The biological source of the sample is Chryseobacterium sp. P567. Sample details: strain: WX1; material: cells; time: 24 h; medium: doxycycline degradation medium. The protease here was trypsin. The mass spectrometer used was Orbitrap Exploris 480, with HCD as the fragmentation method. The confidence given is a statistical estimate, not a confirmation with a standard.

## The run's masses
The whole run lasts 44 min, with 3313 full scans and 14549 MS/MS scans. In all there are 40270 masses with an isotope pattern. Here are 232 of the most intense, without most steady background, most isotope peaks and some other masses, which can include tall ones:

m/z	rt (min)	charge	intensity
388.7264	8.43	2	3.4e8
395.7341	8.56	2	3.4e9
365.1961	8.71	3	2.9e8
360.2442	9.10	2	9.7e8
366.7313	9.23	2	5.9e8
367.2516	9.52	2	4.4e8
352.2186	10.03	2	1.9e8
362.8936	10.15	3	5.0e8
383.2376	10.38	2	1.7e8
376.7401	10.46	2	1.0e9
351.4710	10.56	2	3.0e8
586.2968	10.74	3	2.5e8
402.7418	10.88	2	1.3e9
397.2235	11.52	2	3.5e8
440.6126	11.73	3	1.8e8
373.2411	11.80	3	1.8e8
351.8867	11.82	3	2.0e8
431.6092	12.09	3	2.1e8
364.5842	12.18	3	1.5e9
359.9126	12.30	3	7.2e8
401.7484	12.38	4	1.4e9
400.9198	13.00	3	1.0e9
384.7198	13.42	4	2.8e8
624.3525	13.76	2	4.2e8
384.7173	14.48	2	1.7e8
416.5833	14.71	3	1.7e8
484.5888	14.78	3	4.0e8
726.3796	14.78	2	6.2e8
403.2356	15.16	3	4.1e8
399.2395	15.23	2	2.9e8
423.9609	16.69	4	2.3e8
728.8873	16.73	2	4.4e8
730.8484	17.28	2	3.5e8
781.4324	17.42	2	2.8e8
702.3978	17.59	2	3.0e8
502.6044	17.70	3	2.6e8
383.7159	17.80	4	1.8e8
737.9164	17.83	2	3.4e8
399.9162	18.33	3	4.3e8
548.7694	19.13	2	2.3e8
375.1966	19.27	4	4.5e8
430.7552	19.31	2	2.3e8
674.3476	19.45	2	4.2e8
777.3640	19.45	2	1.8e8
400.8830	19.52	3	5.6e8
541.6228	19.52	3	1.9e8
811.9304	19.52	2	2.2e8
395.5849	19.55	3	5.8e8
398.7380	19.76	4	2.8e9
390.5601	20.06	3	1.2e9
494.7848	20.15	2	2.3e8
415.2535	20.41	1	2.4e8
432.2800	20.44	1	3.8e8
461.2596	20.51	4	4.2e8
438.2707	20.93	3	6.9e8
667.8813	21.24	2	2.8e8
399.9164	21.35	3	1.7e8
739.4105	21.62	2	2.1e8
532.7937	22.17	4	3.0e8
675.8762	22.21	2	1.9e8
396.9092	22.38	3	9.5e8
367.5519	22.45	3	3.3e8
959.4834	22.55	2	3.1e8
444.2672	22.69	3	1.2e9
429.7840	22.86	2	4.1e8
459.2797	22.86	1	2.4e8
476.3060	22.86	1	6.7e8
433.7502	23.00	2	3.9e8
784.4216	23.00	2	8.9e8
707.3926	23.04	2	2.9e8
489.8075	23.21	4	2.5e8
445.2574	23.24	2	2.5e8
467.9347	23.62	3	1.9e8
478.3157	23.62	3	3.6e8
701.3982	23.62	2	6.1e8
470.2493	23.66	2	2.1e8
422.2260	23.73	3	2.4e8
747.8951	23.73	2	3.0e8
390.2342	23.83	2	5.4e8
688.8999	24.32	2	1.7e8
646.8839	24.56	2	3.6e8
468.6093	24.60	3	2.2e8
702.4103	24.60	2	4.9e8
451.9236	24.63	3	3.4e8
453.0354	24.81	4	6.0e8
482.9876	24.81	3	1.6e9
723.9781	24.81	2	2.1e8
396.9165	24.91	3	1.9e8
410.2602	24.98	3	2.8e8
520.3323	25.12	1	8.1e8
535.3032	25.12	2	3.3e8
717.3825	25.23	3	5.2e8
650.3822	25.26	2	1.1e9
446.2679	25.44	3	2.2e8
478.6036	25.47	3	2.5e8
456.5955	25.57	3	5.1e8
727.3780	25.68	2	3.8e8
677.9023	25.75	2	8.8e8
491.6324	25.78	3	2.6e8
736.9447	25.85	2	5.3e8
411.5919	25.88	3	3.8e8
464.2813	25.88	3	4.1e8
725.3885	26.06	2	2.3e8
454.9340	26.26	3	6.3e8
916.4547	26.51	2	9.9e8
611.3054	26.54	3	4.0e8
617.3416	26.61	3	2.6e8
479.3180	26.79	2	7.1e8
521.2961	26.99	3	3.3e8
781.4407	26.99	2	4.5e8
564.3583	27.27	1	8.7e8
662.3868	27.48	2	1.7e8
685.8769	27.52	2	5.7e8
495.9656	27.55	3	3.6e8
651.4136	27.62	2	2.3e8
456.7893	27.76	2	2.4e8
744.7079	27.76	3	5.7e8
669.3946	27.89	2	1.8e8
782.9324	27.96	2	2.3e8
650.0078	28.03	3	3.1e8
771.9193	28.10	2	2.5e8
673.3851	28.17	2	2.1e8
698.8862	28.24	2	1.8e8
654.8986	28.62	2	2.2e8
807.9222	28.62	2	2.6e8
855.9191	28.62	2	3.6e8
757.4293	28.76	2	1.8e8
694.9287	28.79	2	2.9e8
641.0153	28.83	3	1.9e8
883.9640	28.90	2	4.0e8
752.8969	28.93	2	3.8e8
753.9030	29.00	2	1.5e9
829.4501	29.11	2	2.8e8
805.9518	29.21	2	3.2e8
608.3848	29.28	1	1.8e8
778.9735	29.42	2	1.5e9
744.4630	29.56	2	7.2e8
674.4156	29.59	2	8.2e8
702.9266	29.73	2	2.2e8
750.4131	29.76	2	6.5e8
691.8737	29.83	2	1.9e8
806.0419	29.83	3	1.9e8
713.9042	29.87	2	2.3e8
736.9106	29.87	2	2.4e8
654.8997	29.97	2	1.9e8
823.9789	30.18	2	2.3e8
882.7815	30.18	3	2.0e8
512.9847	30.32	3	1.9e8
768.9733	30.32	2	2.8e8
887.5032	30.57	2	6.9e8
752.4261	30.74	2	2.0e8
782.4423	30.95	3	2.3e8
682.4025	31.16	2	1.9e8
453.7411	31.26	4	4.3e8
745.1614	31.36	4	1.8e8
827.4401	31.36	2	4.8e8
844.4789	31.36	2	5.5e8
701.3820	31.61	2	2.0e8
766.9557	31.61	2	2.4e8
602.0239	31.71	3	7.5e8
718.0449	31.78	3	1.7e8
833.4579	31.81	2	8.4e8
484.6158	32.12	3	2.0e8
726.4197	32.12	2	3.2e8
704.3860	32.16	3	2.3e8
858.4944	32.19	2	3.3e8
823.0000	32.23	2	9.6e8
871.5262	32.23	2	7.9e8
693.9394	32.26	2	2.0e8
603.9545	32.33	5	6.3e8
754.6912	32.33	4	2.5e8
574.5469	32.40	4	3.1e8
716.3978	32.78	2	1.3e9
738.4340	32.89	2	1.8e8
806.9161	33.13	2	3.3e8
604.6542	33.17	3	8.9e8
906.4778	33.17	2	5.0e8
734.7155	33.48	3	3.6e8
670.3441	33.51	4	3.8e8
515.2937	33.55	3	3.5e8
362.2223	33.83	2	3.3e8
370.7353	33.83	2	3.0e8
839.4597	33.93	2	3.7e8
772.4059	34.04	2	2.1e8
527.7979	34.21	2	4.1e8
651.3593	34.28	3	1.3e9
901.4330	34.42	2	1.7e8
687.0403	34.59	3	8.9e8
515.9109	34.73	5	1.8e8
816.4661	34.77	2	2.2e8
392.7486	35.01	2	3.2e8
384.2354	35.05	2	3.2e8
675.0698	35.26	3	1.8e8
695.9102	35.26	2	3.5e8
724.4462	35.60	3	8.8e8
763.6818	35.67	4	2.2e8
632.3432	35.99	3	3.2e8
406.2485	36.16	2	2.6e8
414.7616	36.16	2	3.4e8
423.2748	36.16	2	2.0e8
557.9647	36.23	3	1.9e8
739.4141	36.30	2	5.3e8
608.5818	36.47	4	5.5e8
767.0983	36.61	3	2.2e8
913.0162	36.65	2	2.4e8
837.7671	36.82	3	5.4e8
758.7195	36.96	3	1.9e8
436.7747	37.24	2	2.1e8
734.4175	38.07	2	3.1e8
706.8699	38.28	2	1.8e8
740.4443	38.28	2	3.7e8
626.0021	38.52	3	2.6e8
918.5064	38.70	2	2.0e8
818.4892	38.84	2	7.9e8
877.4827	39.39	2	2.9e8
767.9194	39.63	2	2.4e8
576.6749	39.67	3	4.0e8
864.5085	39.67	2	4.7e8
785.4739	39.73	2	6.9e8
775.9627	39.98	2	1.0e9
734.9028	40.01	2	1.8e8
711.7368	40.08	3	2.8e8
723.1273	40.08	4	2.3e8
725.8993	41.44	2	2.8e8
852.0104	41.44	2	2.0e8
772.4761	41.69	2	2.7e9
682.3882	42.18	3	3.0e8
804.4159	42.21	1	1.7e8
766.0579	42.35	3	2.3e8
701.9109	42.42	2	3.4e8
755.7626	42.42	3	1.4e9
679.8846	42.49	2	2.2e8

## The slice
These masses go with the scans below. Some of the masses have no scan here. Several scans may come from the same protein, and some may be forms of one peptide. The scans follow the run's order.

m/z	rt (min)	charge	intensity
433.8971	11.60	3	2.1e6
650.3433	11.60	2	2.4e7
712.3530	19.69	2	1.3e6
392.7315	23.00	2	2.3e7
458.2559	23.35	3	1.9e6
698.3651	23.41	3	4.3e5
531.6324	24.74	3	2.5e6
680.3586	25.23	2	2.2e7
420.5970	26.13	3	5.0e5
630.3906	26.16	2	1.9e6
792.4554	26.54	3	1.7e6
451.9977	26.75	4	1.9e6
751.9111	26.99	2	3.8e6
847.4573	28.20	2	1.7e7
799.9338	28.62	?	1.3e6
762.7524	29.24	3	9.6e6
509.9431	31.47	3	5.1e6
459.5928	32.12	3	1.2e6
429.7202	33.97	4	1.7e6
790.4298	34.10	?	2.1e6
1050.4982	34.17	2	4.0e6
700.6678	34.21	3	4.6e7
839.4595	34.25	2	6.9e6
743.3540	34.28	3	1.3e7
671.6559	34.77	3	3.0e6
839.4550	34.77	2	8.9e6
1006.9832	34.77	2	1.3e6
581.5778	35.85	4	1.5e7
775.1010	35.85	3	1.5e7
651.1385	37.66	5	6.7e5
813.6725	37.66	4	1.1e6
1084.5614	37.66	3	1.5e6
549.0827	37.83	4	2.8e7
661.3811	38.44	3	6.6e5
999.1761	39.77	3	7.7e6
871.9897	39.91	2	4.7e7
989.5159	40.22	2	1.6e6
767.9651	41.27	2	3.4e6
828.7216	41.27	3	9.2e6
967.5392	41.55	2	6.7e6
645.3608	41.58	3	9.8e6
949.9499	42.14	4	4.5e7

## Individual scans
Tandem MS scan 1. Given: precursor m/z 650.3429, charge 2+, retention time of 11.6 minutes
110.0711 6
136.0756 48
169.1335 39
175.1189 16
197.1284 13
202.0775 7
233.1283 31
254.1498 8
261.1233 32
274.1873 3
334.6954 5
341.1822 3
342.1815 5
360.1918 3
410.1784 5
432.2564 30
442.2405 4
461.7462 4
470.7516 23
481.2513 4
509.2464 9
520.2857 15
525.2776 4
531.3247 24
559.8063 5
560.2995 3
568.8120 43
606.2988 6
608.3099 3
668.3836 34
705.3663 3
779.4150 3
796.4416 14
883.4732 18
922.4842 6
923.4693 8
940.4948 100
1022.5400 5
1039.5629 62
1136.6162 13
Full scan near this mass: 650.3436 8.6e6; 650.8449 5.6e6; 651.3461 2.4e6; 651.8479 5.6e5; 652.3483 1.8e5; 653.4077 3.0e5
Interpretation: YPVGSQHVGTVR - confident
Labelled peaks: imm(H) (110.07), imm(Y) (136.08), int(PV-CO) (169.13), y1+ (175.12), int(PV) (197.13), a2+ (233.13), int(PVG) (254.15), b2+ (261.12), y2+ (274.19), y6++ (334.70), int(PVGS) (341.18), b3-H2O+ (342.18), b3+ (360.19), int(GSQH) (410.18), y4+ (432.26), y8++ (442.24), y9-H2O++ (461.75), y9++ (470.75), y10++ (520.29), y5+ (531.32), y11-H2O++ (559.81), y11-NH3++ (560.30), y11++ (568.81), int(PVGSQH) (606.30), y6+ (668.38), y7-NH3+ (779.42), y7+ (796.44), y8+ (883.47), y9-H2O+ (922.48), y9-NH3+ (923.47), y9+ (940.49), y10-NH3+ (1022.54), y10+ (1039.56), y11+ (1136.62)

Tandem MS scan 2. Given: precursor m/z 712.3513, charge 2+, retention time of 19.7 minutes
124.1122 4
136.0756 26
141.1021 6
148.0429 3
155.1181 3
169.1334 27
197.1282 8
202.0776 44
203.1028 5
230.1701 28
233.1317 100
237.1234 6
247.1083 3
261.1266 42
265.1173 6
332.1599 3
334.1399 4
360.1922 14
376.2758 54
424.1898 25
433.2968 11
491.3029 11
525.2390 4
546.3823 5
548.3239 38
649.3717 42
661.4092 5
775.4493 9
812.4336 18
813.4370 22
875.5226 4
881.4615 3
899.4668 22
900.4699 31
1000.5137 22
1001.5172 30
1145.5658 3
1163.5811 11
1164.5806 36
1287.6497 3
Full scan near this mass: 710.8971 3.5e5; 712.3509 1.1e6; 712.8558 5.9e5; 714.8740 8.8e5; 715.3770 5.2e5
Interpretation: M[Oxidation]IYTSYTGDK[TMT6plex] - confident
Labelled peaks: imm(Y) (136.08), b2-CH4SO+ (197.13), whole tag (230.17), a2+ (233.13), int(YT-CO) (237.12), int(YT-H2O) (247.11), b2+ (261.13), int(YT) (265.12), b3-CH4SO+ (360.19), y1+ (376.28), b3+ (424.19), y2+ (491.30), b4+ (525.24), y3+ (548.32), y4+ (649.37), y5+ (812.43), y6-H2O+ (881.46), y6+ (899.47), y7+ (1000.51), y8-H2O+ (1145.57), y8+ (1163.58)

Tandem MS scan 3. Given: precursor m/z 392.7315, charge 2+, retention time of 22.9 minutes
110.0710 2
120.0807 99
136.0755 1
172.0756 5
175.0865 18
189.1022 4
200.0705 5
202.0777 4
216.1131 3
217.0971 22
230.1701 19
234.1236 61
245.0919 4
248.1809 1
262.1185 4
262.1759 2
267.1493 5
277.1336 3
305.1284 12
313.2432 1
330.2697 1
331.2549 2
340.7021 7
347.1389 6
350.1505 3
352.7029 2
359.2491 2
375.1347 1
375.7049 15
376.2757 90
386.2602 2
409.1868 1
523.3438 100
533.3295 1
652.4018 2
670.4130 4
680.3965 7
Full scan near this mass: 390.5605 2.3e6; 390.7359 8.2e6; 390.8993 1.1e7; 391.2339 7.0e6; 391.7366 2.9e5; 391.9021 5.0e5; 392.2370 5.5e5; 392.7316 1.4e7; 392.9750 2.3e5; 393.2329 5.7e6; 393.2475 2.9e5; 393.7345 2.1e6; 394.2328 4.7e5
Interpretation: no peptide assigned

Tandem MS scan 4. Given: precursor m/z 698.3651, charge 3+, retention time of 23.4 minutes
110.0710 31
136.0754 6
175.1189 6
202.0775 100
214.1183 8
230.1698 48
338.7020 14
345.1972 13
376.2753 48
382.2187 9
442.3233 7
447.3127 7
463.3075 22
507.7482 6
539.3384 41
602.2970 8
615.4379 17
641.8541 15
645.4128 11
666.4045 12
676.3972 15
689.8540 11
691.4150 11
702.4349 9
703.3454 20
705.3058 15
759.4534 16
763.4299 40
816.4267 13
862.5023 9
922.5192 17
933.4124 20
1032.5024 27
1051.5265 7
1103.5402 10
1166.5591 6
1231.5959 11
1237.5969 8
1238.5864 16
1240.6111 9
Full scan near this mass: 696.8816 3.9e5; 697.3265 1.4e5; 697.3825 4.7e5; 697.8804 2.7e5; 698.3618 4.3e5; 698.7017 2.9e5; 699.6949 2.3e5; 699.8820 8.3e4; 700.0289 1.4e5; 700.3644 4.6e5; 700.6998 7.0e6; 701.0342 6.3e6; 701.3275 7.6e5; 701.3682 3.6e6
Interpretation: [TMT6plex]-ENETLTDAQVSHYK[TMT6plex] - confident
Labelled peaks: imm(H) (110.07), imm(Y) (136.08), whole tag (230.17), y3++ (338.70), y1+ (376.28), y4++ (382.22), y2+ (539.34), b3+ (602.30), y3+ (676.40), b4+ (703.35), y4+ (763.43), b5+ (816.43), y5+ (862.50), b7+ (1032.50), b8+ (1103.54), b9+ (1231.60)

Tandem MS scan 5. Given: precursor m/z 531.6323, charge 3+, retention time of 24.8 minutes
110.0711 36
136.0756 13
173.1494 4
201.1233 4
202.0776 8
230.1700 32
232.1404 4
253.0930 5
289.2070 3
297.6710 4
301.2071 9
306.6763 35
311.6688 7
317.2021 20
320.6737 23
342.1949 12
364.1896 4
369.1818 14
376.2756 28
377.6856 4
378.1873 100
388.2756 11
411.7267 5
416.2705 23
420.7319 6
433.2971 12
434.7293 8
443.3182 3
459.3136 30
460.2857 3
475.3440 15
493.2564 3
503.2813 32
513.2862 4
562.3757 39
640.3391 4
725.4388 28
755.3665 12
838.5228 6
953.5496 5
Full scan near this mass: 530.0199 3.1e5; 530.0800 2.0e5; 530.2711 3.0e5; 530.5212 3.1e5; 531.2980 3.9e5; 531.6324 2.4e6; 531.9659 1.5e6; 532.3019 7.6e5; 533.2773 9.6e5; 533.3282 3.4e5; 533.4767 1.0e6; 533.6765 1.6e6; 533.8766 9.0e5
Interpretation: [TMT6plex]-AW[Oxidation]HDLYSVK[TMT6plex] - likely
Labelled peaks: imm(H) (110.07), imm(Y) (136.08), whole tag (230.17), int(HD) (253.09), b1+ (301.21), b3-H2O++ (311.67), b3++ (320.67), int(LYS) (364.19), b4-H2O++ (369.18), y1+ (376.28), b4++ (378.19), b5++ (434.73), y2+ (475.34), b2+ (503.28), y3+ (562.38), b3+ (640.34), y4+ (725.44), b4+ (755.37), y5+ (838.52), y6+ (953.55)

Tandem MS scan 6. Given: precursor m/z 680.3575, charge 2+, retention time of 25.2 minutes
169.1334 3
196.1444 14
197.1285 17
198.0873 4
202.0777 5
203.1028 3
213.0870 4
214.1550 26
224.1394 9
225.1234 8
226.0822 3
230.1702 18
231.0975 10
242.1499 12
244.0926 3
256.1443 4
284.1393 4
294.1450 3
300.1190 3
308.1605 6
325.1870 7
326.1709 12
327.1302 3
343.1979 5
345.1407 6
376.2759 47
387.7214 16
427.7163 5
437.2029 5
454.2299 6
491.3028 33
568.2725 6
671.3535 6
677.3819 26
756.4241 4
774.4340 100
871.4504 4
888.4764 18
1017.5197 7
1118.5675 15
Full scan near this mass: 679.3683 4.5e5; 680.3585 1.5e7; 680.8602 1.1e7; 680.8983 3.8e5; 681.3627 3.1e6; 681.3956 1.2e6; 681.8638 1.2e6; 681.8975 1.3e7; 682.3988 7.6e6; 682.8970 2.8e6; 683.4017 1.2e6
Interpretation: QLTENPWDK[TMT6plex] - confident
Labelled peaks: int(TE-CO) (203.10), int(TE-H2O) (213.09), a2+ (214.16), b2-H2O+ (224.14), b2-NH3+ (225.12), int(EN-H2O) (226.08), whole tag (230.17), int(TE) (231.10), b2+ (242.15), int(EN) (244.09), int(PW-CO) (256.14), int(PW) (284.14), b3-H2O+ (325.19), b3-NH3+ (326.17), int(TEN-H2O) (327.13), b3+ (343.20), int(TEN) (345.14), y1+ (376.28), y4++ (387.72), b4-H2O+ (454.23), y2+ (491.30), b5-H2O+ (568.27), prec-H2O++ (671.35), y3+ (677.38), y4-H2O+ (756.42), y4+ (774.43), y5-NH3+ (871.45), y5+ (888.48), y6+ (1017.52), y7+ (1118.57)

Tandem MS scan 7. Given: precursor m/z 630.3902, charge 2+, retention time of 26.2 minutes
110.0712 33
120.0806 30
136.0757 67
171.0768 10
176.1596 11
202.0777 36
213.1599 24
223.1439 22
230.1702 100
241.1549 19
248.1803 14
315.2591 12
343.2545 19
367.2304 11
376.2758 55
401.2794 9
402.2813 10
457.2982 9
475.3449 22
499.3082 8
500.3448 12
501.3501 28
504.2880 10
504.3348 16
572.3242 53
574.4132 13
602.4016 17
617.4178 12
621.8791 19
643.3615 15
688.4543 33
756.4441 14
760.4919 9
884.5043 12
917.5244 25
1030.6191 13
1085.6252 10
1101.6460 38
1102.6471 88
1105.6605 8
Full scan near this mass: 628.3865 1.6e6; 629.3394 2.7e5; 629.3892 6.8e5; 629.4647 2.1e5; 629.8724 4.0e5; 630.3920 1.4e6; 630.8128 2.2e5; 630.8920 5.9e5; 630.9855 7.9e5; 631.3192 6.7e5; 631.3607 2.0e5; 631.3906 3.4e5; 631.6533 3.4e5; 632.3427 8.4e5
Interpretation: [TMT6plex]-LNDALQK[TMT6plex] - probable
Labelled peaks: whole tag (230.17), a1+ (315.26), b1+ (343.25), y1+ (376.28), b2+ (457.30), y2+ (504.33), b3+ (572.32), y3+ (617.42), prec-NH3++ (621.88), b4+ (643.36), y4+ (688.45), b5+ (756.44), b6+ (884.50), y6+ (917.52)

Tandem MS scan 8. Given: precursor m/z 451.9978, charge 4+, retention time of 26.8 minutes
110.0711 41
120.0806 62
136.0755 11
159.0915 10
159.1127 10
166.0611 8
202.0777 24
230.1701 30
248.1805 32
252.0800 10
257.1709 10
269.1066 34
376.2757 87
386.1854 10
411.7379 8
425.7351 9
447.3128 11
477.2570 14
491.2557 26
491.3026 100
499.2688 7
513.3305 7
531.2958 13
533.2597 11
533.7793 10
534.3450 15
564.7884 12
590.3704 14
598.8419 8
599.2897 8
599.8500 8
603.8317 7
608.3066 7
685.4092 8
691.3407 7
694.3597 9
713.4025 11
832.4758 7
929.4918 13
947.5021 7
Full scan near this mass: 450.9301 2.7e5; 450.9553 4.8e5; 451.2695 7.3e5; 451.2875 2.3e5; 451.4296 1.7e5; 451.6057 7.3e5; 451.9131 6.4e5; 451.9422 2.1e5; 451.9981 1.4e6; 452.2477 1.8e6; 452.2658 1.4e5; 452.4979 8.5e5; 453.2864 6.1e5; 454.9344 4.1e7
Interpretation: [TMT6plex]-MHDASPLFSVDK[TMT6plex] - confident
Labelled peaks: imm(H) (110.07), imm(F) (120.08), whole tag (230.17), y1+ (376.28), b5++ (386.19), b7++ (491.26), y2+ (491.30), b8++ (564.79), y3+ (590.37), b9++ (608.31)

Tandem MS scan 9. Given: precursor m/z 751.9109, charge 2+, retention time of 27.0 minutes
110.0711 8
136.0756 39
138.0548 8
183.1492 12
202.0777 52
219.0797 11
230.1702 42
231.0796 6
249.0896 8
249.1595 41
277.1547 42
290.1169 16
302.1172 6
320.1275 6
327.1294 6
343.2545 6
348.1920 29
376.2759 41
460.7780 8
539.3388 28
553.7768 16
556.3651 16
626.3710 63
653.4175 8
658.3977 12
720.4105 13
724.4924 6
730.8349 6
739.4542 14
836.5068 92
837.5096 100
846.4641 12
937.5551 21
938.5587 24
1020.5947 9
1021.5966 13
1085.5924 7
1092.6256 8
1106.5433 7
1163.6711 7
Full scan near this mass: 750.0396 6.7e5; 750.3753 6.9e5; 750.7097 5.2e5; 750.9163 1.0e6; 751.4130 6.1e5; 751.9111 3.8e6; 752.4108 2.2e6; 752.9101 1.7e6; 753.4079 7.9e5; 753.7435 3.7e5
Interpretation: YLAAM[Oxidation]TPISYK[TMT6plex] - confident
Labelled peaks: imm(Y) (136.08), int(AM[Oxidation]) (219.08), whole tag (230.17), int(M[Oxidation]T-H2O) (231.08), int(M[Oxidation]T) (249.09), a2+ (249.16), b2+ (277.15), int(AAM[Oxidation]) (290.12), int(AM[Oxidation]T-H2O) (302.12), int(AM[Oxidation]T) (320.13), b3+ (348.19), y1+ (376.28), y2+ (539.34), y3+ (626.37), y4+ (739.45), y5+ (836.51), y6+ (937.56), y6+ 13C (938.56), y7-CH4SO+ (1020.59)

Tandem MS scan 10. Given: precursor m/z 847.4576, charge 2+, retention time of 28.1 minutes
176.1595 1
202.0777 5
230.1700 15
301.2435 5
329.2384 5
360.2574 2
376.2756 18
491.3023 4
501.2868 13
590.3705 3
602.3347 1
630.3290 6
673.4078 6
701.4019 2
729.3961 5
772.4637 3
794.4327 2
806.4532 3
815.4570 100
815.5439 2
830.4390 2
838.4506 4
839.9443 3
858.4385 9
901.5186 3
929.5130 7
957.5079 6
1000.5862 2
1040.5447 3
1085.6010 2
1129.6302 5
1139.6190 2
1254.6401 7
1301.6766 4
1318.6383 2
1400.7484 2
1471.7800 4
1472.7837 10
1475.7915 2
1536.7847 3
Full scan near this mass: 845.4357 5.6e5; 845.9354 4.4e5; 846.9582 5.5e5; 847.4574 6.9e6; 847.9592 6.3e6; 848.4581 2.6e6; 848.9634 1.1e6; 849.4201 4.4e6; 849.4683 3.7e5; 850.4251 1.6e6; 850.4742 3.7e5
Interpretation: [TMT6plex]-VGDEVEVM[Oxidation]VDK[TMT6plex] - confident
Labelled peaks: whole tag (230.17), a1+ (301.24), b1+ (329.24), y1+ (376.28), y2+ (491.30), b3+ (501.29), y3+ (590.37), a4+ (602.33), b4+ (630.33), y4-CH4SO+ (673.41), a5+ (701.40), b5+ (729.40), prec-CH4SO++ (815.46), a6+ (830.44), prec-H2O++ (838.45), b6+ (858.44), y6-CH4SO+ (901.52), a7+ (929.51), b7+ (957.51), y7-CH4SO+ (1000.59), b8-CH4SO+ (1040.54), y8-CH4SO+ (1129.63), b9-CH4SO+ (1139.62), b10-CH4SO+ (1254.64), y10-CH4SO+ (1301.68), b10+ (1318.64)

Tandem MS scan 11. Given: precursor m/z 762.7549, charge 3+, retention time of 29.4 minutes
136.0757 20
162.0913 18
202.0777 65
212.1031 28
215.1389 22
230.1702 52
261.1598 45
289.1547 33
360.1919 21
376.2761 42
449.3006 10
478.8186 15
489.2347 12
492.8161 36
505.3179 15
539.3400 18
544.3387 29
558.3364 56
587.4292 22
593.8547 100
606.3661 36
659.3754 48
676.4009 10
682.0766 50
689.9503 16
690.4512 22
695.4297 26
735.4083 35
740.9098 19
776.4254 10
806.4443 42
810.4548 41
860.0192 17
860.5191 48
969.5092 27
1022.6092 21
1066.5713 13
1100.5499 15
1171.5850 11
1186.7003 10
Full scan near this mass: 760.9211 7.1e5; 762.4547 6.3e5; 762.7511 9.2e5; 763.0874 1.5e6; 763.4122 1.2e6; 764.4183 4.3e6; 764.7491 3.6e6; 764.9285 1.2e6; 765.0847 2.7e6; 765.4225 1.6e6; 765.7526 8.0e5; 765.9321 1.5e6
Interpretation: [TMT6plex]-K[TMT6plex]PVNSMAMYAETEK[TMT6plex] - confident
Labelled peaks: imm(Y) (136.08), whole tag (230.17), y1+ (376.28), b4++ (449.30), b5++ (492.82), y2+ (505.32), b6++ (558.34), b1+ (587.43), b7++ (593.85), y3+ (606.37), b8++ (659.38), y4+ (735.41), b9++ (740.91), b10++ (776.43), y5+ (806.44), y6+ (969.51), y7+ (1100.55), y8+ (1171.59), b7+ (1186.70)

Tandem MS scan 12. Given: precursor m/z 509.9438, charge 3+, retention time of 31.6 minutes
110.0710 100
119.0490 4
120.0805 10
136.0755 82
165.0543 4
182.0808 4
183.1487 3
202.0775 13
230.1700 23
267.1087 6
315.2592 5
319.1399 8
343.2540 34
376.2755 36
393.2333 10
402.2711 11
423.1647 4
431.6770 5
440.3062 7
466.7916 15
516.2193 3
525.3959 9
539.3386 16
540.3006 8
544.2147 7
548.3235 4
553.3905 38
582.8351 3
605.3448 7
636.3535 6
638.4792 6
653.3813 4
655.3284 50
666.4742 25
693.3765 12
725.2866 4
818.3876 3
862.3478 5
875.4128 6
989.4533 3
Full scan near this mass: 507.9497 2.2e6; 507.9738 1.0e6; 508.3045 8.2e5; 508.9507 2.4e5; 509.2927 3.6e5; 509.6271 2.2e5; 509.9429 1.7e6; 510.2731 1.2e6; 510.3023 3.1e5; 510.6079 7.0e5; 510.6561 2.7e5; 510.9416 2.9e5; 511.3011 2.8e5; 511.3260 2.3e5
Interpretation: [TMT6plex]-LPLIHEYNHY - confident
Labelled peaks: imm(H) (110.07), imm(Y) (136.08), y1+ (182.08), whole tag (230.17), int(HE) (267.11), a1+ (315.26), y2+ (319.14), b1+ (343.25), b5++ (402.27), y6-NH3++ (423.16), y6++ (431.68), b2+ (440.31), b6++ (466.79), a3+ (525.40), int(HEYN) (544.21), b7++ (548.32), b3+ (553.39), b8++ (605.34), a4+ (638.48), b4+ (666.47), y5+ (725.29), y6+ (862.35)

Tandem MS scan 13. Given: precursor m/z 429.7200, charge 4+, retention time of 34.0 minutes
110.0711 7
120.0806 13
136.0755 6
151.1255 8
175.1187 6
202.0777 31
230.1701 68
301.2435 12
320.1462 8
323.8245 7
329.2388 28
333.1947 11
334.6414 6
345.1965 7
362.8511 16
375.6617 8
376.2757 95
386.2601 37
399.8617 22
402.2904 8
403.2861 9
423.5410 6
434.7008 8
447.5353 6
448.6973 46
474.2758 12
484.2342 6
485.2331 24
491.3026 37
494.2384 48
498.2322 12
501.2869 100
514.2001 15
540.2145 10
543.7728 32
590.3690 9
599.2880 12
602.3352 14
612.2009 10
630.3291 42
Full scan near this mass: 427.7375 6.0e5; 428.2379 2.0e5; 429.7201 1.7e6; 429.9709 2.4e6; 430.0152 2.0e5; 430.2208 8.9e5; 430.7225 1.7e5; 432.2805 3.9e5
Interpretation: unknown

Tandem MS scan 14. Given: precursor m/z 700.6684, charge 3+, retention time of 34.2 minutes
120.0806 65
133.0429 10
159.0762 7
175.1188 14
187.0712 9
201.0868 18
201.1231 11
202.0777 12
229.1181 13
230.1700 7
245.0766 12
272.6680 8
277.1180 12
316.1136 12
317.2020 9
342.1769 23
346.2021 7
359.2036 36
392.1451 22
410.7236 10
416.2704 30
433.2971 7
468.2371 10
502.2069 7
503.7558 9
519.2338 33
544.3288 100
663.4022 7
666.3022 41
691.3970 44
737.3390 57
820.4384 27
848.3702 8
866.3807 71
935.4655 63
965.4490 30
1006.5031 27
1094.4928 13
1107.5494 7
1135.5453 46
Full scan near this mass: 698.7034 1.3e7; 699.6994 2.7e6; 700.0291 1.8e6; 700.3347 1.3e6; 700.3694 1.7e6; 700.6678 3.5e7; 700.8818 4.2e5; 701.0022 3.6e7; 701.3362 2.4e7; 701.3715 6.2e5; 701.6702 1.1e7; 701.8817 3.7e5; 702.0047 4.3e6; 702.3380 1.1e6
Interpretation: [TMT6plex]-SVQFEDAEVEAFC[Carbamidomethyl]PSR - confident
Labelled peaks: imm(F) (120.08), imm(C(cam)) (133.04), int(DA-CO) (159.08), y1+ (175.12), int(DA) (187.07), int(AE) (201.09), int(EV-CO) (201.12), int(EV) (229.12), whole tag (230.17), int(ED) (245.08), int(FE) (277.12), int(EDA) (316.11), b1+ (317.20), y3-NH3+ (342.18), y3+ (359.20), int(FED) (392.15), b2+ (416.27), y4-NH3+ (502.21), y4+ (519.23), b3+ (544.33), a4+ (663.40), y5+ (666.30), b4+ (691.40), y6+ (737.34), b5+ (820.44), y7-H2O+ (848.37), y7+ (866.38), b6+ (935.47), y8+ (965.45), b7+ (1006.50), y9+ (1094.49), a8+ (1107.55), b8+ (1135.55)

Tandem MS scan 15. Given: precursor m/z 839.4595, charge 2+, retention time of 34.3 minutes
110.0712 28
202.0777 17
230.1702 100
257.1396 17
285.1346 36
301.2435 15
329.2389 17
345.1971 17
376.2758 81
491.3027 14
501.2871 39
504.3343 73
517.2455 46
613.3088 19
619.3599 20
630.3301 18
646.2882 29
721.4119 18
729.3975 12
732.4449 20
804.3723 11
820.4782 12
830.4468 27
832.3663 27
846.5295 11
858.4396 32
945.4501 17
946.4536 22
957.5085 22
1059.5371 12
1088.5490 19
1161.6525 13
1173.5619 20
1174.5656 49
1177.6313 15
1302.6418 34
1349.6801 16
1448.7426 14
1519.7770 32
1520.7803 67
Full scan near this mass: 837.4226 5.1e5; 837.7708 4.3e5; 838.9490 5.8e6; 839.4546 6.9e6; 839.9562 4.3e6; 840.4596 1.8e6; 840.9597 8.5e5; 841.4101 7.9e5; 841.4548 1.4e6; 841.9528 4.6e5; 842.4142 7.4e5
Compared with scan 10, this peptide measures about 16.00 Da lighter. The peaks in common include that scan's b1+, b3+, b4+, b5+, b6+, b7+, y1+ and y2+. Shifted by that mass: scan 10's b10+ to 1302.64.
Interpretation: [TMT6plex]-VGDEVEVMVDK[TMT6plex] - confident
Labelled peaks: whole tag (230.17), a1+ (301.24), b1+ (329.24), y1+ (376.28), y2+ (491.30), b3+ (501.29), b4+ (630.33), y4+ (721.41), b5+ (729.40), y5+ (820.48), prec-H2O++ (830.45), b6+ (858.44), b7+ (957.51), b8+ (1088.55), y8+ (1177.63), b10+ (1302.64), y10+ (1349.68)

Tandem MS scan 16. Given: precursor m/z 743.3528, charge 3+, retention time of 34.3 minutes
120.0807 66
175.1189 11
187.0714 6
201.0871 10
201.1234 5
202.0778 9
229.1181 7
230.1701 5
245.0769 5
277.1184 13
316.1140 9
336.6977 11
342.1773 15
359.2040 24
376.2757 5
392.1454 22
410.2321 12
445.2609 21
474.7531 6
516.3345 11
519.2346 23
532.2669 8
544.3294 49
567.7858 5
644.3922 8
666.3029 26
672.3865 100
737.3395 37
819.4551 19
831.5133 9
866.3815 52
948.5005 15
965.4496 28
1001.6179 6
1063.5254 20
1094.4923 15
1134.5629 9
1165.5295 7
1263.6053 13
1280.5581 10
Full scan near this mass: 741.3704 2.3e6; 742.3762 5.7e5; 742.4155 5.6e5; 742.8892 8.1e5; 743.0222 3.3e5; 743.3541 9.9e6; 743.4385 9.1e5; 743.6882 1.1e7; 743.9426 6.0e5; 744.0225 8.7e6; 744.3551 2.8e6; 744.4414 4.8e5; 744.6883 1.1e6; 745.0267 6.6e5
Compared with scan 14, this peptide measures about 128.05 Da heavier. Recurring here: that scan's y1+, y3+, y4+, y5+, y6+, y7+, y8+ and y9+. Shifted by that mass: scan 14's b1+ to 445.26 (b3+ here), b2+ to 544.33 (b4+ here), b3+ to 672.39 (b5+ here), b4+ to 819.46 (b6+ here), b5+ to 948.50 (b7+ here).
Interpretation: [TMT6plex]-GASVQFEDAEVEAFC[Carbamidomethyl]PSR - confident
Labelled peaks: imm(F) (120.08), y1+ (175.12), int(DA) (187.07), int(AE) (201.09), int(EV-CO) (201.12), int(EV) (229.12), whole tag (230.17), int(ED) (245.08), int(FE) (277.12), int(EDA) (316.11), y3-NH3+ (342.18), y3+ (359.20), int(FED) (392.15), b3+ (445.26), a4+ (516.33), y4+ (519.23), b4+ (544.33), a5+ (644.39), y5+ (666.30), b5+ (672.39), y6+ (737.34), b6+ (819.46), y7+ (866.38), b7+ (948.50), y8+ (965.45), b8+ (1063.53), y9+ (1094.49), b9+ (1134.56), y10+ (1165.53), b10+ (1263.61), y11+ (1280.56)

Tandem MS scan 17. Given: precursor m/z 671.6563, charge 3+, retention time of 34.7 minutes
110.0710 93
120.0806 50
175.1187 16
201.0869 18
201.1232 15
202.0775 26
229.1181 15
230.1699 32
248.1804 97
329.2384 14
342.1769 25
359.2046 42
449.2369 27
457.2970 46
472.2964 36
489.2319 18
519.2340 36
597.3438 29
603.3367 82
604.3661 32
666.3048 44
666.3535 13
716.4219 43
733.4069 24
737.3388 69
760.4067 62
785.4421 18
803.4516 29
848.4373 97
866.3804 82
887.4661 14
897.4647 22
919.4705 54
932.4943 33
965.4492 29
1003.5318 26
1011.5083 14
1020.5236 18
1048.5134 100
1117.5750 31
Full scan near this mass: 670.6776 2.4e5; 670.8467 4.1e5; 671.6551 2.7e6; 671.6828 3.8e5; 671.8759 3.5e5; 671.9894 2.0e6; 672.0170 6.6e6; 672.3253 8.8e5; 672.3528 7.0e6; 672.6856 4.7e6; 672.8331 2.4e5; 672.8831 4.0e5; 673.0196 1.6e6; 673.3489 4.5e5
Relative to scan 14, this peptide measures about 87.04 Da lighter. The peaks in common include scan 14's y1+, y3+, y4+, y5+, y6+, y7+ and y8+. Moved by the same mass: that scan's b2+ to 329.24 (b1+ here), b3+ to 457.30 (b2+ here), b4+ to 604.37 (b3+ here), b5+ to 733.41 (b4+ here), b6+ to 848.44 (b5+ here).
Interpretation: [TMT6plex]-VQFEDAEVEAFC[Carbamidomethyl]PSR - confident
Labelled peaks: imm(F) (120.08), y1+ (175.12), int(AE) (201.09), int(EV-CO) (201.12), int(EV) (229.12), whole tag (230.17), b1+ (329.24), y3-NH3+ (342.18), y3+ (359.20), b2+ (457.30), y4+ (519.23), b3+ (604.37), y5+ (666.30), b4+ (733.41), y6+ (737.34), b5+ (848.44), y7+ (866.38), b6+ (919.47), y8+ (965.45), a7+ (1020.52), b7+ (1048.51)

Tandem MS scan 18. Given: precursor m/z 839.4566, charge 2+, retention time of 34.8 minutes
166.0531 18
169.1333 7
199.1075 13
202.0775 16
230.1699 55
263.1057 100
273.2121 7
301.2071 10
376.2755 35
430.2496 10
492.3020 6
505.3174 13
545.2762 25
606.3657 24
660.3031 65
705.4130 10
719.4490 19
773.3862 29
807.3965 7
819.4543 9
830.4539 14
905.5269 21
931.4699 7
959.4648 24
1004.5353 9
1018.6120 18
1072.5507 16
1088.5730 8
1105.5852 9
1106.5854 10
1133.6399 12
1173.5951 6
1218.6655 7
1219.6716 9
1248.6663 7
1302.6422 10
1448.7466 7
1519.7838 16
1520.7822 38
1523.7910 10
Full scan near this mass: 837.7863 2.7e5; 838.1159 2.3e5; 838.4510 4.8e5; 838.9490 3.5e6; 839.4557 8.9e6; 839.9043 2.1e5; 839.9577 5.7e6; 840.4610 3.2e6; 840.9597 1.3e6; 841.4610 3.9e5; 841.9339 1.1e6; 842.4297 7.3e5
Interpretation: [TMT6plex]-VGDEVEVMVDK[TMT6plex] - possible
Labelled peaks: whole tag (230.17), y1+ (376.28), prec-H2O++ (830.45), b10+ (1302.64)

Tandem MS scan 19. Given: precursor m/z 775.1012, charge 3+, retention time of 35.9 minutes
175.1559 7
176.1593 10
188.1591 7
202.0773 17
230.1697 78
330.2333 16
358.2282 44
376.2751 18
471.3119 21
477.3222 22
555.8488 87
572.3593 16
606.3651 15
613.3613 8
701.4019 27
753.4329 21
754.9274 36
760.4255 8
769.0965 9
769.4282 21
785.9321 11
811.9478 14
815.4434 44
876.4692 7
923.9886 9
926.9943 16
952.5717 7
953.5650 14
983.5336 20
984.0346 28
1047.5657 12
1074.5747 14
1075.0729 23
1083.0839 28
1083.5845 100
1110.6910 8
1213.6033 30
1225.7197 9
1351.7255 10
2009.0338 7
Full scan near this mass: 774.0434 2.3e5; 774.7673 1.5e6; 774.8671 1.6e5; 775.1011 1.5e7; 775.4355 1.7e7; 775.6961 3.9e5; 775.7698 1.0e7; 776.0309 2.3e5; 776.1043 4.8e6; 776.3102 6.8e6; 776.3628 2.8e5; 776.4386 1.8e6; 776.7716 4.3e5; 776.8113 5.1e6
Interpretation: [TMT6plex]-QLTENPWDK[TMT6plex]FETK[TMT6plex] - confident
Labelled peaks: whole tag (230.17), a1+ (330.23), b1+ (358.23), y1+ (376.28), b2+ (471.31), y2+ (477.32), y5++ (555.85), b3+ (572.36), y3+ (606.37), y6++ (613.36), b4+ (701.40), y4+ (753.43), y8++ (754.93), prec-H2O+++ (769.10), prec-NH3+++ (769.43), b9++ (785.93), y9++ (811.95), b5+ (815.44), y10++ (876.47), b11++ (923.99), y11++ (926.99), y12++ (983.53), y12++ 13C (984.03), y5+ (1110.69), b8+ (1213.60), y6+ (1225.72)

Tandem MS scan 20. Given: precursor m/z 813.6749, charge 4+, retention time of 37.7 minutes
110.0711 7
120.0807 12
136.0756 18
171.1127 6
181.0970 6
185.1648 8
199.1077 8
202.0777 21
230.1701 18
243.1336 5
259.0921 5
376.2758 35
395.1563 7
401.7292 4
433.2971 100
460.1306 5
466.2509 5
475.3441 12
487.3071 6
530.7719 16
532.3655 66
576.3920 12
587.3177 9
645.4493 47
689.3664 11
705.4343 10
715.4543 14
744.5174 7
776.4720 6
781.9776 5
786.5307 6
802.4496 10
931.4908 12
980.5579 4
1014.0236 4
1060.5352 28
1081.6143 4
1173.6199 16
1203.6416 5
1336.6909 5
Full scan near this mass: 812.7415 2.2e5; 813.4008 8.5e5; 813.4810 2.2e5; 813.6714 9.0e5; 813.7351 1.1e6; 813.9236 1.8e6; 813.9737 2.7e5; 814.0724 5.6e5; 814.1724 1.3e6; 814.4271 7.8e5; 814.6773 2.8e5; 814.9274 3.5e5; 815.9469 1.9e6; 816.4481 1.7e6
Interpretation: EK[TMT6plex]SDLEEIYNGSLNNLDDNDVLVGK[TMT6plex] - confident
Labelled peaks: imm(Y) (136.08), whole tag (230.17), int(LE) (243.13), int(EE) (259.09), y1+ (376.28), b5++ (401.73), y2+ (433.30), int(DDND) (460.13), b6++ (466.25), b2+ (487.31), b7++ (530.77), y3+ (532.37), b8++ (587.32), y4+ (645.45), b4+ (689.37), y5+ (744.52), b5+ (802.45), b6+ (931.49), b7+ (1060.54), b8+ (1173.62), y9+ (1203.64), b9+ (1336.69)

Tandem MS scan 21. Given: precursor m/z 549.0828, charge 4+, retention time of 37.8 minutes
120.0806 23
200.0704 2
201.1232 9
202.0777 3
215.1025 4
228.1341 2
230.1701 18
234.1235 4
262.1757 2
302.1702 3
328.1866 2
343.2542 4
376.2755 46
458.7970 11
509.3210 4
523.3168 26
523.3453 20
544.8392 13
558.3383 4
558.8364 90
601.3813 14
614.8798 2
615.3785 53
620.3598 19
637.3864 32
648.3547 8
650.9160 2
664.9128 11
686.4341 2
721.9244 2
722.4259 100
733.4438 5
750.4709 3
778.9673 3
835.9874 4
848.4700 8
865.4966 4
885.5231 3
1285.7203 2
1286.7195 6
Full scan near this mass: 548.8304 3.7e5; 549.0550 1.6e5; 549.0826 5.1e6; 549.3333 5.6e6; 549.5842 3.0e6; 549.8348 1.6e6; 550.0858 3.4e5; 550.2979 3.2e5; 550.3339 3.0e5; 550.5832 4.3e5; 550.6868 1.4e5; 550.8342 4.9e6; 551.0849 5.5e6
Interpretation: [TMT6plex]-LTDK[TMT6plex]EAIVDINFK[TMT6plex] - confident
Labelled peaks: imm(F) (120.08), int(VD) (215.10), int(IN) (228.13), whole tag (230.17), y2++ (262.18), int(IVD) (328.19), b1+ (343.25), y1+ (376.28), b4++ (458.80), b5++ (523.32), y2+ (523.35), b6++ (558.84), b7++ (615.38), y3-NH3+ (620.36), y3+ (637.39), b8++ (664.91), b9++ (722.43), y4-NH3+ (733.44), y4+ (750.47), b10++ (778.97), b11++ (835.99), y5-NH3+ (848.47), y5+ (865.50)

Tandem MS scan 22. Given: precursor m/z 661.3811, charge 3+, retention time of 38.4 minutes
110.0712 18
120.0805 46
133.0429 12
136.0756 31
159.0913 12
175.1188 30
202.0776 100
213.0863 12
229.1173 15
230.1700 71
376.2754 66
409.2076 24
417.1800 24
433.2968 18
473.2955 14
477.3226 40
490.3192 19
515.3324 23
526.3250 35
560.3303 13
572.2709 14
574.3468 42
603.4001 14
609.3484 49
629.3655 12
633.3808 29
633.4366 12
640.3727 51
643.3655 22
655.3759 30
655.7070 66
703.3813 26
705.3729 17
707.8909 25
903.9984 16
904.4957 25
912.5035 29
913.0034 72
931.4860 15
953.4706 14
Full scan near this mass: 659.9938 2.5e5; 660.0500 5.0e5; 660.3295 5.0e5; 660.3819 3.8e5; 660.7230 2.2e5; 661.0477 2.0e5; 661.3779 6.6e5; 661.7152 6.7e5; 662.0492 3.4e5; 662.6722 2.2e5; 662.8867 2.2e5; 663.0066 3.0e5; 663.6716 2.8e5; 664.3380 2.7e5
Interpretation: no reliable match

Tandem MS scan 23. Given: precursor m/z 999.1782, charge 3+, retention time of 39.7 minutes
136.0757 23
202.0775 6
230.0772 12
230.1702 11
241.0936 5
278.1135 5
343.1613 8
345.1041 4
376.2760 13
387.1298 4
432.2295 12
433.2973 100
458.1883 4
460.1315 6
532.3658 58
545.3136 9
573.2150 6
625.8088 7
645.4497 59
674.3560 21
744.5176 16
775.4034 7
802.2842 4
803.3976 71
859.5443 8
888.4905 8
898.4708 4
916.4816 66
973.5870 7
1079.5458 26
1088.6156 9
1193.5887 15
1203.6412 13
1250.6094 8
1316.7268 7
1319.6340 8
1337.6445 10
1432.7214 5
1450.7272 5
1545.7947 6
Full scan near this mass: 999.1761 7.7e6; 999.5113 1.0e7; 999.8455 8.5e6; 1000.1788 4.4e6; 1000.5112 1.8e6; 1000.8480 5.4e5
Compared with scan 20, this peptide measures about 256.16 Da lighter. Shared peaks include scan 20's y1+, y2+, y3+, y4+, y5+ and y9+.
Interpretation: [TMT6plex]-SDLEEIYNGSLNN[Deamidated]LDDNDVLVGK[TMT6plex] - possible; or [TMT6plex]-SDLEEIYNGSLN[Deamidated]NLDDNDVLVGK[TMT6plex] - unlikely; or [TMT6plex]-SDLEEIYNGSLNNLDDNDVLVGK[TMT6plex] as its M+1 isotope - unlikely
Labelled peaks (best match): imm(Y) (136.08), int(NN[Deamidated]) (230.08), whole tag (230.17), int(YN) (278.11), int(LNN[Deamidated]) (343.16), int(DDN) (345.10), y1+ (376.28), b2+ (432.23), y2+ (433.30), int(NN[Deamidated]LD) (458.19), int(DDND) (460.13), y3+ (532.37), b3+ (545.31), y4+ (645.45), b4+ (674.36), y5+ (744.52), a5+ (775.40), b5+ (803.40), y6+ (859.54), a6+ (888.49), b6-H2O+ (898.47), b6+ (916.48), y7+ (973.59), b7+ (1079.55), y8+ (1088.62), b8+ (1193.59), y9+ (1203.64), b9+ (1250.61), y10+ (1316.73), b10-H2O+ (1319.63), b10+ (1337.64), b11-H2O+ (1432.72), b11+ (1450.73), y12+ (1545.79)

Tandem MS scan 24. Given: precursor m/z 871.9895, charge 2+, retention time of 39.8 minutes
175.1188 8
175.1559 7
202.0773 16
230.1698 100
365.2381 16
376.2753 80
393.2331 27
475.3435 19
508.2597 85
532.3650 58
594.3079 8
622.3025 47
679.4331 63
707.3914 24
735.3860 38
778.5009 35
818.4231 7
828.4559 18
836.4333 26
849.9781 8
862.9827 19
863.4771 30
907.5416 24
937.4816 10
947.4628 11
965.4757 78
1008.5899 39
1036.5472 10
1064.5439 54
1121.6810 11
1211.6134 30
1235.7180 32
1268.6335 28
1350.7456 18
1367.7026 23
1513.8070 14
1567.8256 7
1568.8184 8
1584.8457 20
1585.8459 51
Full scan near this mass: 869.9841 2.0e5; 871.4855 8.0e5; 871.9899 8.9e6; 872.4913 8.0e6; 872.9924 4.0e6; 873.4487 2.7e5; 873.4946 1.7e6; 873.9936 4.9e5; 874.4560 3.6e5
Interpretation: [TMT6plex]-YDNLTEVFGVK[TMT6plex] - confident
Labelled peaks: whole tag (230.17), a1+ (365.24), y1+ (376.28), b1+ (393.23), y2+ (475.34), b2+ (508.26), y3+ (532.37), a3+ (594.31), b3+ (622.30), y4+ (679.43), a4+ (707.39), b4+ (735.39), y5+ (778.50), b5-H2O+ (818.42), b5+ (836.43), prec-H2O++ (862.98), prec-NH3++ (863.48), y6+ (907.54), a6+ (937.48), b6-H2O+ (947.46), b6+ (965.48), y7+ (1008.59), a7+ (1036.55), b7+ (1064.54), y8+ (1121.68), b8+ (1211.61), y9+ (1235.72), b9+ (1268.63), y10+ (1350.75), b10+ (1367.70)

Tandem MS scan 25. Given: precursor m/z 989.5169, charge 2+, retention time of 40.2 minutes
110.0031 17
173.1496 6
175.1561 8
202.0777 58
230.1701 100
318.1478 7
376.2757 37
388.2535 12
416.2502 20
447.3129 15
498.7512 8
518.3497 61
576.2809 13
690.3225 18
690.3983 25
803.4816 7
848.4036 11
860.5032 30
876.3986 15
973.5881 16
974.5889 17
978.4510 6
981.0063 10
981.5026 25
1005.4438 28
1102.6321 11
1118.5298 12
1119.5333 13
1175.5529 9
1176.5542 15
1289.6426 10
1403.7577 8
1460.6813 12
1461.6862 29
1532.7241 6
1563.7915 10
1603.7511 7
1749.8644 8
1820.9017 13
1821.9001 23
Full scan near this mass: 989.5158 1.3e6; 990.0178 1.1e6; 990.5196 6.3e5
Interpretation: [TMT6plex]-WC[Carbamidomethyl]NWELGLGDAAK[TMT6plex] - confident
Labelled peaks: whole tag (230.17), y1+ (376.28), a1+ (388.25), b1+ (416.25), y2+ (447.31), y3+ (518.35), b2+ (576.28), b3+ (690.32), y5+ (690.40), y6+ (803.48), a4+ (848.40), y7+ (860.50), b4+ (876.40), y8+ (973.59), y8+ 13C (974.59), prec-NH3++ (981.01), b5+ (1005.44), y9+ (1102.63), b6+ (1118.53), b6+ 13C (1119.53), b7+ (1175.55), b10+ (1460.68)

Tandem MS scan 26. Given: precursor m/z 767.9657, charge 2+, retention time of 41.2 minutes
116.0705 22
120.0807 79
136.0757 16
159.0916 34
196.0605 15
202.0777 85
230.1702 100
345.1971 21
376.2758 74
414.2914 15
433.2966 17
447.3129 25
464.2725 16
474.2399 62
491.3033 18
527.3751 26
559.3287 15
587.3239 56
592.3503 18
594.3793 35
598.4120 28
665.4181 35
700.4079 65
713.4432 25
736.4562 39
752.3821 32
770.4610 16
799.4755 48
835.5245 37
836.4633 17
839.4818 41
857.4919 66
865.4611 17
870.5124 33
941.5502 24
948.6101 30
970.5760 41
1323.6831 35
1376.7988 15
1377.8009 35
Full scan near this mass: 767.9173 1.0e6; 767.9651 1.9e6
Interpretation: [TMT6plex]-DEILVAAFAK[TMT6plex] - confident
Labelled peaks: imm(F) (120.08), whole tag (230.17), b1+ (345.20), y1+ (376.28), y2+ (447.31), b2+ (474.24), a3+ (559.33), b3+ (587.32), y3+ (594.38), y4+ (665.42), b4+ (700.41), y5+ (736.46), b5+ (799.48), y6+ (835.52), b6+ (870.51), b7+ (941.55), y7+ (948.61)

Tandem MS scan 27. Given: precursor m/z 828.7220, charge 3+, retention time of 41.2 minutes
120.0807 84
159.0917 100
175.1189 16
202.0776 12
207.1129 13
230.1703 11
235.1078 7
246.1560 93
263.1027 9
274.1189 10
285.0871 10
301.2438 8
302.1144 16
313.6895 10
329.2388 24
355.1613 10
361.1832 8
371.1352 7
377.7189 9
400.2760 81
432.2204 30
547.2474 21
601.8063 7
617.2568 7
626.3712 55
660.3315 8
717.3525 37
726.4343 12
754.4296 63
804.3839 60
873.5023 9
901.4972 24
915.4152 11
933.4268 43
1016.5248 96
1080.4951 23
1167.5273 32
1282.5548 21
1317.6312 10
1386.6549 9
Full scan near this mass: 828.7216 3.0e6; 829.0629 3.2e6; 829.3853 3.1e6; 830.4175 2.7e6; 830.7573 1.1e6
Interpretation: [TMT6plex]-VAPEQFDWDSFESGLDADAR - confident
Labelled peaks: imm(F) (120.08), imm(W) (159.09), y1+ (175.12), int(SF-CO) (207.11), whole tag (230.17), int(SF) (235.11), y2+ (246.16), int(FD) (263.10), int(DW-CO) (274.12), a1+ (301.24), int(DW) (302.11), b1+ (329.24), int(PEQ) (355.16), y3+ (361.18), b2+ (400.28), y4+ (432.22), y5+ (547.25), int(PEQFD) (617.26), b4+ (626.37), y6+ (660.33), y7+ (717.35), a5+ (726.43), b5+ (754.43), y8+ (804.38), a6+ (873.50), b6+ (901.50), y9-H2O+ (915.42), y9+ (933.43), b7+ (1016.52), y10+ (1080.50), y11+ (1167.53), y12+ (1282.55), b9+ (1317.63), b10-H2O+ (1386.65)

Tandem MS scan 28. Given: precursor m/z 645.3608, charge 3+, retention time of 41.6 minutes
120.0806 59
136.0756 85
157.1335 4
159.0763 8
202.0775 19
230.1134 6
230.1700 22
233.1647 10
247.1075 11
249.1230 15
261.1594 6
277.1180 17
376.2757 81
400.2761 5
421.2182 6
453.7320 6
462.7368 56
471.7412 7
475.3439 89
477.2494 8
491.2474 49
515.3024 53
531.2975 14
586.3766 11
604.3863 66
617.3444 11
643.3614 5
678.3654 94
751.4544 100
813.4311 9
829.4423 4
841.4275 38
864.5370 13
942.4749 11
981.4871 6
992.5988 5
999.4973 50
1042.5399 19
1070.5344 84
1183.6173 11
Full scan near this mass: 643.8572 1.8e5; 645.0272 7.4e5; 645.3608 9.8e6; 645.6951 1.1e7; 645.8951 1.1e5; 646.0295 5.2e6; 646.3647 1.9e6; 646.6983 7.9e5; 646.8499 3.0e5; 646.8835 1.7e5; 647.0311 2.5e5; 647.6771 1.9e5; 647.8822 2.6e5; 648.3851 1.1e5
Interpretation: [TMT6plex]-GLDYYTGAIFEVK[TMT6plex] - confident
Labelled peaks: imm(F) (120.08), imm(Y) (136.08), int(TG) (159.08), int(TGA) (230.11), whole tag (230.17), int(IF-CO) (233.16), int(FE-CO) (249.12), int(IF) (261.16), int(FE) (277.12), y1+ (376.28), b2+ (400.28), y2+ (475.34), b3+ (515.30), y3-H2O+ (586.38), y3+ (604.39), b4+ (678.37), y4+ (751.45), a5+ (813.43), b5+ (841.43), y5+ (864.54), b6+ (942.47), b7-H2O+ (981.49), y7+ (992.60), b7+ (999.50), a8+ (1042.54), b8+ (1070.53), b9+ (1183.62)

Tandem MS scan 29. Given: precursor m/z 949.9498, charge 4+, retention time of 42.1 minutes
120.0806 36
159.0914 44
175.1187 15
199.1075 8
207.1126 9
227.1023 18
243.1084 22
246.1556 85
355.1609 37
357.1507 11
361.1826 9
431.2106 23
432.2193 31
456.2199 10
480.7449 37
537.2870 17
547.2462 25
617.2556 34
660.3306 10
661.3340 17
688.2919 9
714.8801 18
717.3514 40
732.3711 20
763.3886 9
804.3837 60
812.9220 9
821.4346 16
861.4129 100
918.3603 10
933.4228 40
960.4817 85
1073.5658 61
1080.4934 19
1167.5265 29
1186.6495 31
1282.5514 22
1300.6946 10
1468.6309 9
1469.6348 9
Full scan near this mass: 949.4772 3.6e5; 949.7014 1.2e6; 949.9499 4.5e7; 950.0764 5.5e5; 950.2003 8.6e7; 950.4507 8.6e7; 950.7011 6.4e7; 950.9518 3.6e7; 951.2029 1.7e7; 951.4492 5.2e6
Against scan 27, the neutral mass is about 1312.63 Da heavier. Shared peaks include that scan's y5+, y6+, y7+, y8+, y9+, y10+, y11+ and y12+.
Interpretation: [TMT6plex]-ETNSAEVLLNQNVAPEQFDWDSFESGLDADAR - confident
Labelled peaks: imm(F) (120.08), imm(W) (159.09), y1+ (175.12), int(PE-CO) (199.11), int(PE) (227.10), int(NQ) (243.11), y2+ (246.16), int(PEQ) (355.16), int(NQN) (357.15), y3+ (361.18), y4+ (432.22), int(NQNV) (456.22), y5+ (547.25), int(PEQFD) (617.26), y6+ (660.33), b4+ (661.33), y7+ (717.35), b5+ (732.37), y8+ (804.38), b6+ (861.41), y9+ (933.42), b7+ (960.48), b8+ (1073.57), y10+ (1080.49), y11+ (1167.53), b9+ (1186.65), y12+ (1282.55), b10+ (1300.69), y13+ (1468.63), y13+ 13C (1469.63)

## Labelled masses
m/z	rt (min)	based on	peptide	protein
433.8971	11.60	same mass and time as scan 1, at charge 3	YPVGSQHVGTVR	Small ribosomal subunit protein bS1 (A0A0N1KSP9)
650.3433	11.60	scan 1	YPVGSQHVGTVR	Small ribosomal subunit protein bS1 (A0A0N1KSP9)
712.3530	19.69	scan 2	M[Oxidation]IYTSYTGDK[TMT6plex]	S9 family peptidase (A0A411DMX8)
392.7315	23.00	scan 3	unknown	-
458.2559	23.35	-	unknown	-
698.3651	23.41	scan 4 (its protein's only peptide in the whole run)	[TMT6plex]-ENETLTDAQVSHYK[TMT6plex]	XRE family transcriptional regulator (A0A411DK35) (rests on one peptide)
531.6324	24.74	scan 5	[TMT6plex]-AW[Oxidation]HDLYSVK[TMT6plex] (uncertain)	S9 family peptidase (A0A411DMX8), if the peptide is right
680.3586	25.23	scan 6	QLTENPWDK[TMT6plex]	Small ribosomal subunit protein bS1 (A0A0N1KSP9)
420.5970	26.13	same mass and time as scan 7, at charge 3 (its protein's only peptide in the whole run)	[TMT6plex]-LNDALQK[TMT6plex]	Uncharacterized protein (A0A411DKC6) (rests on one peptide)
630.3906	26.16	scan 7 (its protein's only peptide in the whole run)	[TMT6plex]-LNDALQK[TMT6plex]	Uncharacterized protein (A0A411DKC6) (rests on one peptide)
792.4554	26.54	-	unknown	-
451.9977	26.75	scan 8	[TMT6plex]-MHDASPLFSVDK[TMT6plex]	S9 family peptidase (A0A411DMX8)
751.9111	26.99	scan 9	YLAAM[Oxidation]TPISYK[TMT6plex]	S9 family peptidase (A0A411DMX8)
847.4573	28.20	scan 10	[TMT6plex]-VGDEVEVM[Oxidation]VDK[TMT6plex]	Small ribosomal subunit protein bS1 (A0A0N1KSP9)
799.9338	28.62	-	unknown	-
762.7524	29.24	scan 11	[TMT6plex]-K[TMT6plex]PVNSMAMYAETEK[TMT6plex]	S9 family peptidase (A0A411DMX8)
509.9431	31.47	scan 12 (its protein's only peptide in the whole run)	[TMT6plex]-LPLIHEYNHY	Histidine kinase (A0A411DM48) (rests on one peptide)
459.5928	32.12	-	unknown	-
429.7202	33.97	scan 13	unknown	-
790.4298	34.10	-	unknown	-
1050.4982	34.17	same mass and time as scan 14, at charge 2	[TMT6plex]-SVQFEDAEVEAFC[Carbamidomethyl]PSR	Small ribosomal subunit protein bS1 (A0A0N1KSP9)
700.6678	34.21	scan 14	[TMT6plex]-SVQFEDAEVEAFC[Carbamidomethyl]PSR	Small ribosomal subunit protein bS1 (A0A0N1KSP9)
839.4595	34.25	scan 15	[TMT6plex]-VGDEVEVMVDK[TMT6plex]	Small ribosomal subunit protein bS1 (A0A0N1KSP9)
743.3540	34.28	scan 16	[TMT6plex]-GASVQFEDAEVEAFC[Carbamidomethyl]PSR	Small ribosomal subunit protein bS1 (A0A0N1KSP9)
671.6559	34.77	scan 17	[TMT6plex]-VQFEDAEVEAFC[Carbamidomethyl]PSR	Small ribosomal subunit protein bS1 (A0A0N1KSP9)
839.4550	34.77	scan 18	[TMT6plex]-VGDEVEVMVDK[TMT6plex] (only a guess)	Small ribosomal subunit protein bS1 (A0A0N1KSP9), if the peptide is right
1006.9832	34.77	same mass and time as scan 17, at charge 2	[TMT6plex]-VQFEDAEVEAFC[Carbamidomethyl]PSR	Small ribosomal subunit protein bS1 (A0A0N1KSP9)
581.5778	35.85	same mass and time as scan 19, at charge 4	[TMT6plex]-QLTENPWDK[TMT6plex]FETK[TMT6plex]	Small ribosomal subunit protein bS1 (A0A0N1KSP9)
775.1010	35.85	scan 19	[TMT6plex]-QLTENPWDK[TMT6plex]FETK[TMT6plex]	Small ribosomal subunit protein bS1 (A0A0N1KSP9)
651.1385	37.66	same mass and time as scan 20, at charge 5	EK[TMT6plex]SDLEEIYNGSLNNLDDNDVLVGK[TMT6plex]	Small ribosomal subunit protein bS1 (A0A0N1KSP9)
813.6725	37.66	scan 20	EK[TMT6plex]SDLEEIYNGSLNNLDDNDVLVGK[TMT6plex]	Small ribosomal subunit protein bS1 (A0A0N1KSP9)
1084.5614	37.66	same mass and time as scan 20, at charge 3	EK[TMT6plex]SDLEEIYNGSLNNLDDNDVLVGK[TMT6plex]	Small ribosomal subunit protein bS1 (A0A0N1KSP9)
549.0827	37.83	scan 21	[TMT6plex]-LTDK[TMT6plex]EAIVDINFK[TMT6plex]	Small ribosomal subunit protein bS1 (A0A0N1KSP9)
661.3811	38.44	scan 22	unknown	-
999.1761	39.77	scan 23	[TMT6plex]-SDLEEIYNGSLNN[Deamidated]LDDNDVLVGK[TMT6plex] (modification uncertain)	Small ribosomal subunit protein bS1 (A0A0N1KSP9)
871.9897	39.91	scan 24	[TMT6plex]-YDNLTEVFGVK[TMT6plex]	hisS
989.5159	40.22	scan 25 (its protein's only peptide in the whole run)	[TMT6plex]-WC[Carbamidomethyl]NWELGLGDAAK[TMT6plex]	TIR domain-containing protein (A0A1N7KQW0) (rests on one peptide)
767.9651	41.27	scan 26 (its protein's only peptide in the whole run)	[TMT6plex]-DEILVAAFAK[TMT6plex]	NADH-quinone oxidoreductase subunit L (A0A1Z3W8U3) (rests on one peptide)
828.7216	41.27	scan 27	[TMT6plex]-VAPEQFDWDSFESGLDADAR	Small ribosomal subunit protein bS1 (A0A0N1KSP9)
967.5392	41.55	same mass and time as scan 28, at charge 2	[TMT6plex]-GLDYYTGAIFEVK[TMT6plex]	hisS
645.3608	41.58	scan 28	[TMT6plex]-GLDYYTGAIFEVK[TMT6plex]	hisS
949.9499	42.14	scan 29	[TMT6plex]-ETNSAEVLLNQNVAPEQFDWDSFESGLDADAR	Small ribosomal subunit protein bS1 (A0A0N1KSP9)

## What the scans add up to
- Scans 1, 6, 10, 14, 15, 16, 17, 19, 20, 21, 23, 27 and 29: 12 peptides of Small ribosomal subunit protein bS1 (AOB46_04880, A0A0N1KSP9, Chryseobacterium indologenes). These scans cover residues 4-35, 37-61, 65-77, 95-105, 392-403, 466-478 and 496-513 of its 596 residues. Scan 18 may belong here too.
- Scans 2, 8, 9 and 11: 4 peptides of S9 family peptidase (EU348_11230, A0A411DMX8, Chryseobacterium indologenes). These scans cover residues 288-297, 374-384, 557-568 and 617-630 of its 677 residues. Scan 5 may belong here too.
- Scans 24 and 28: 2 peptides of Histidine--tRNA ligase (hisS, A0A0N0IVS0, Chryseobacterium indologenes). These scans cover residues 294-306 and 321-331 of its 450 residues.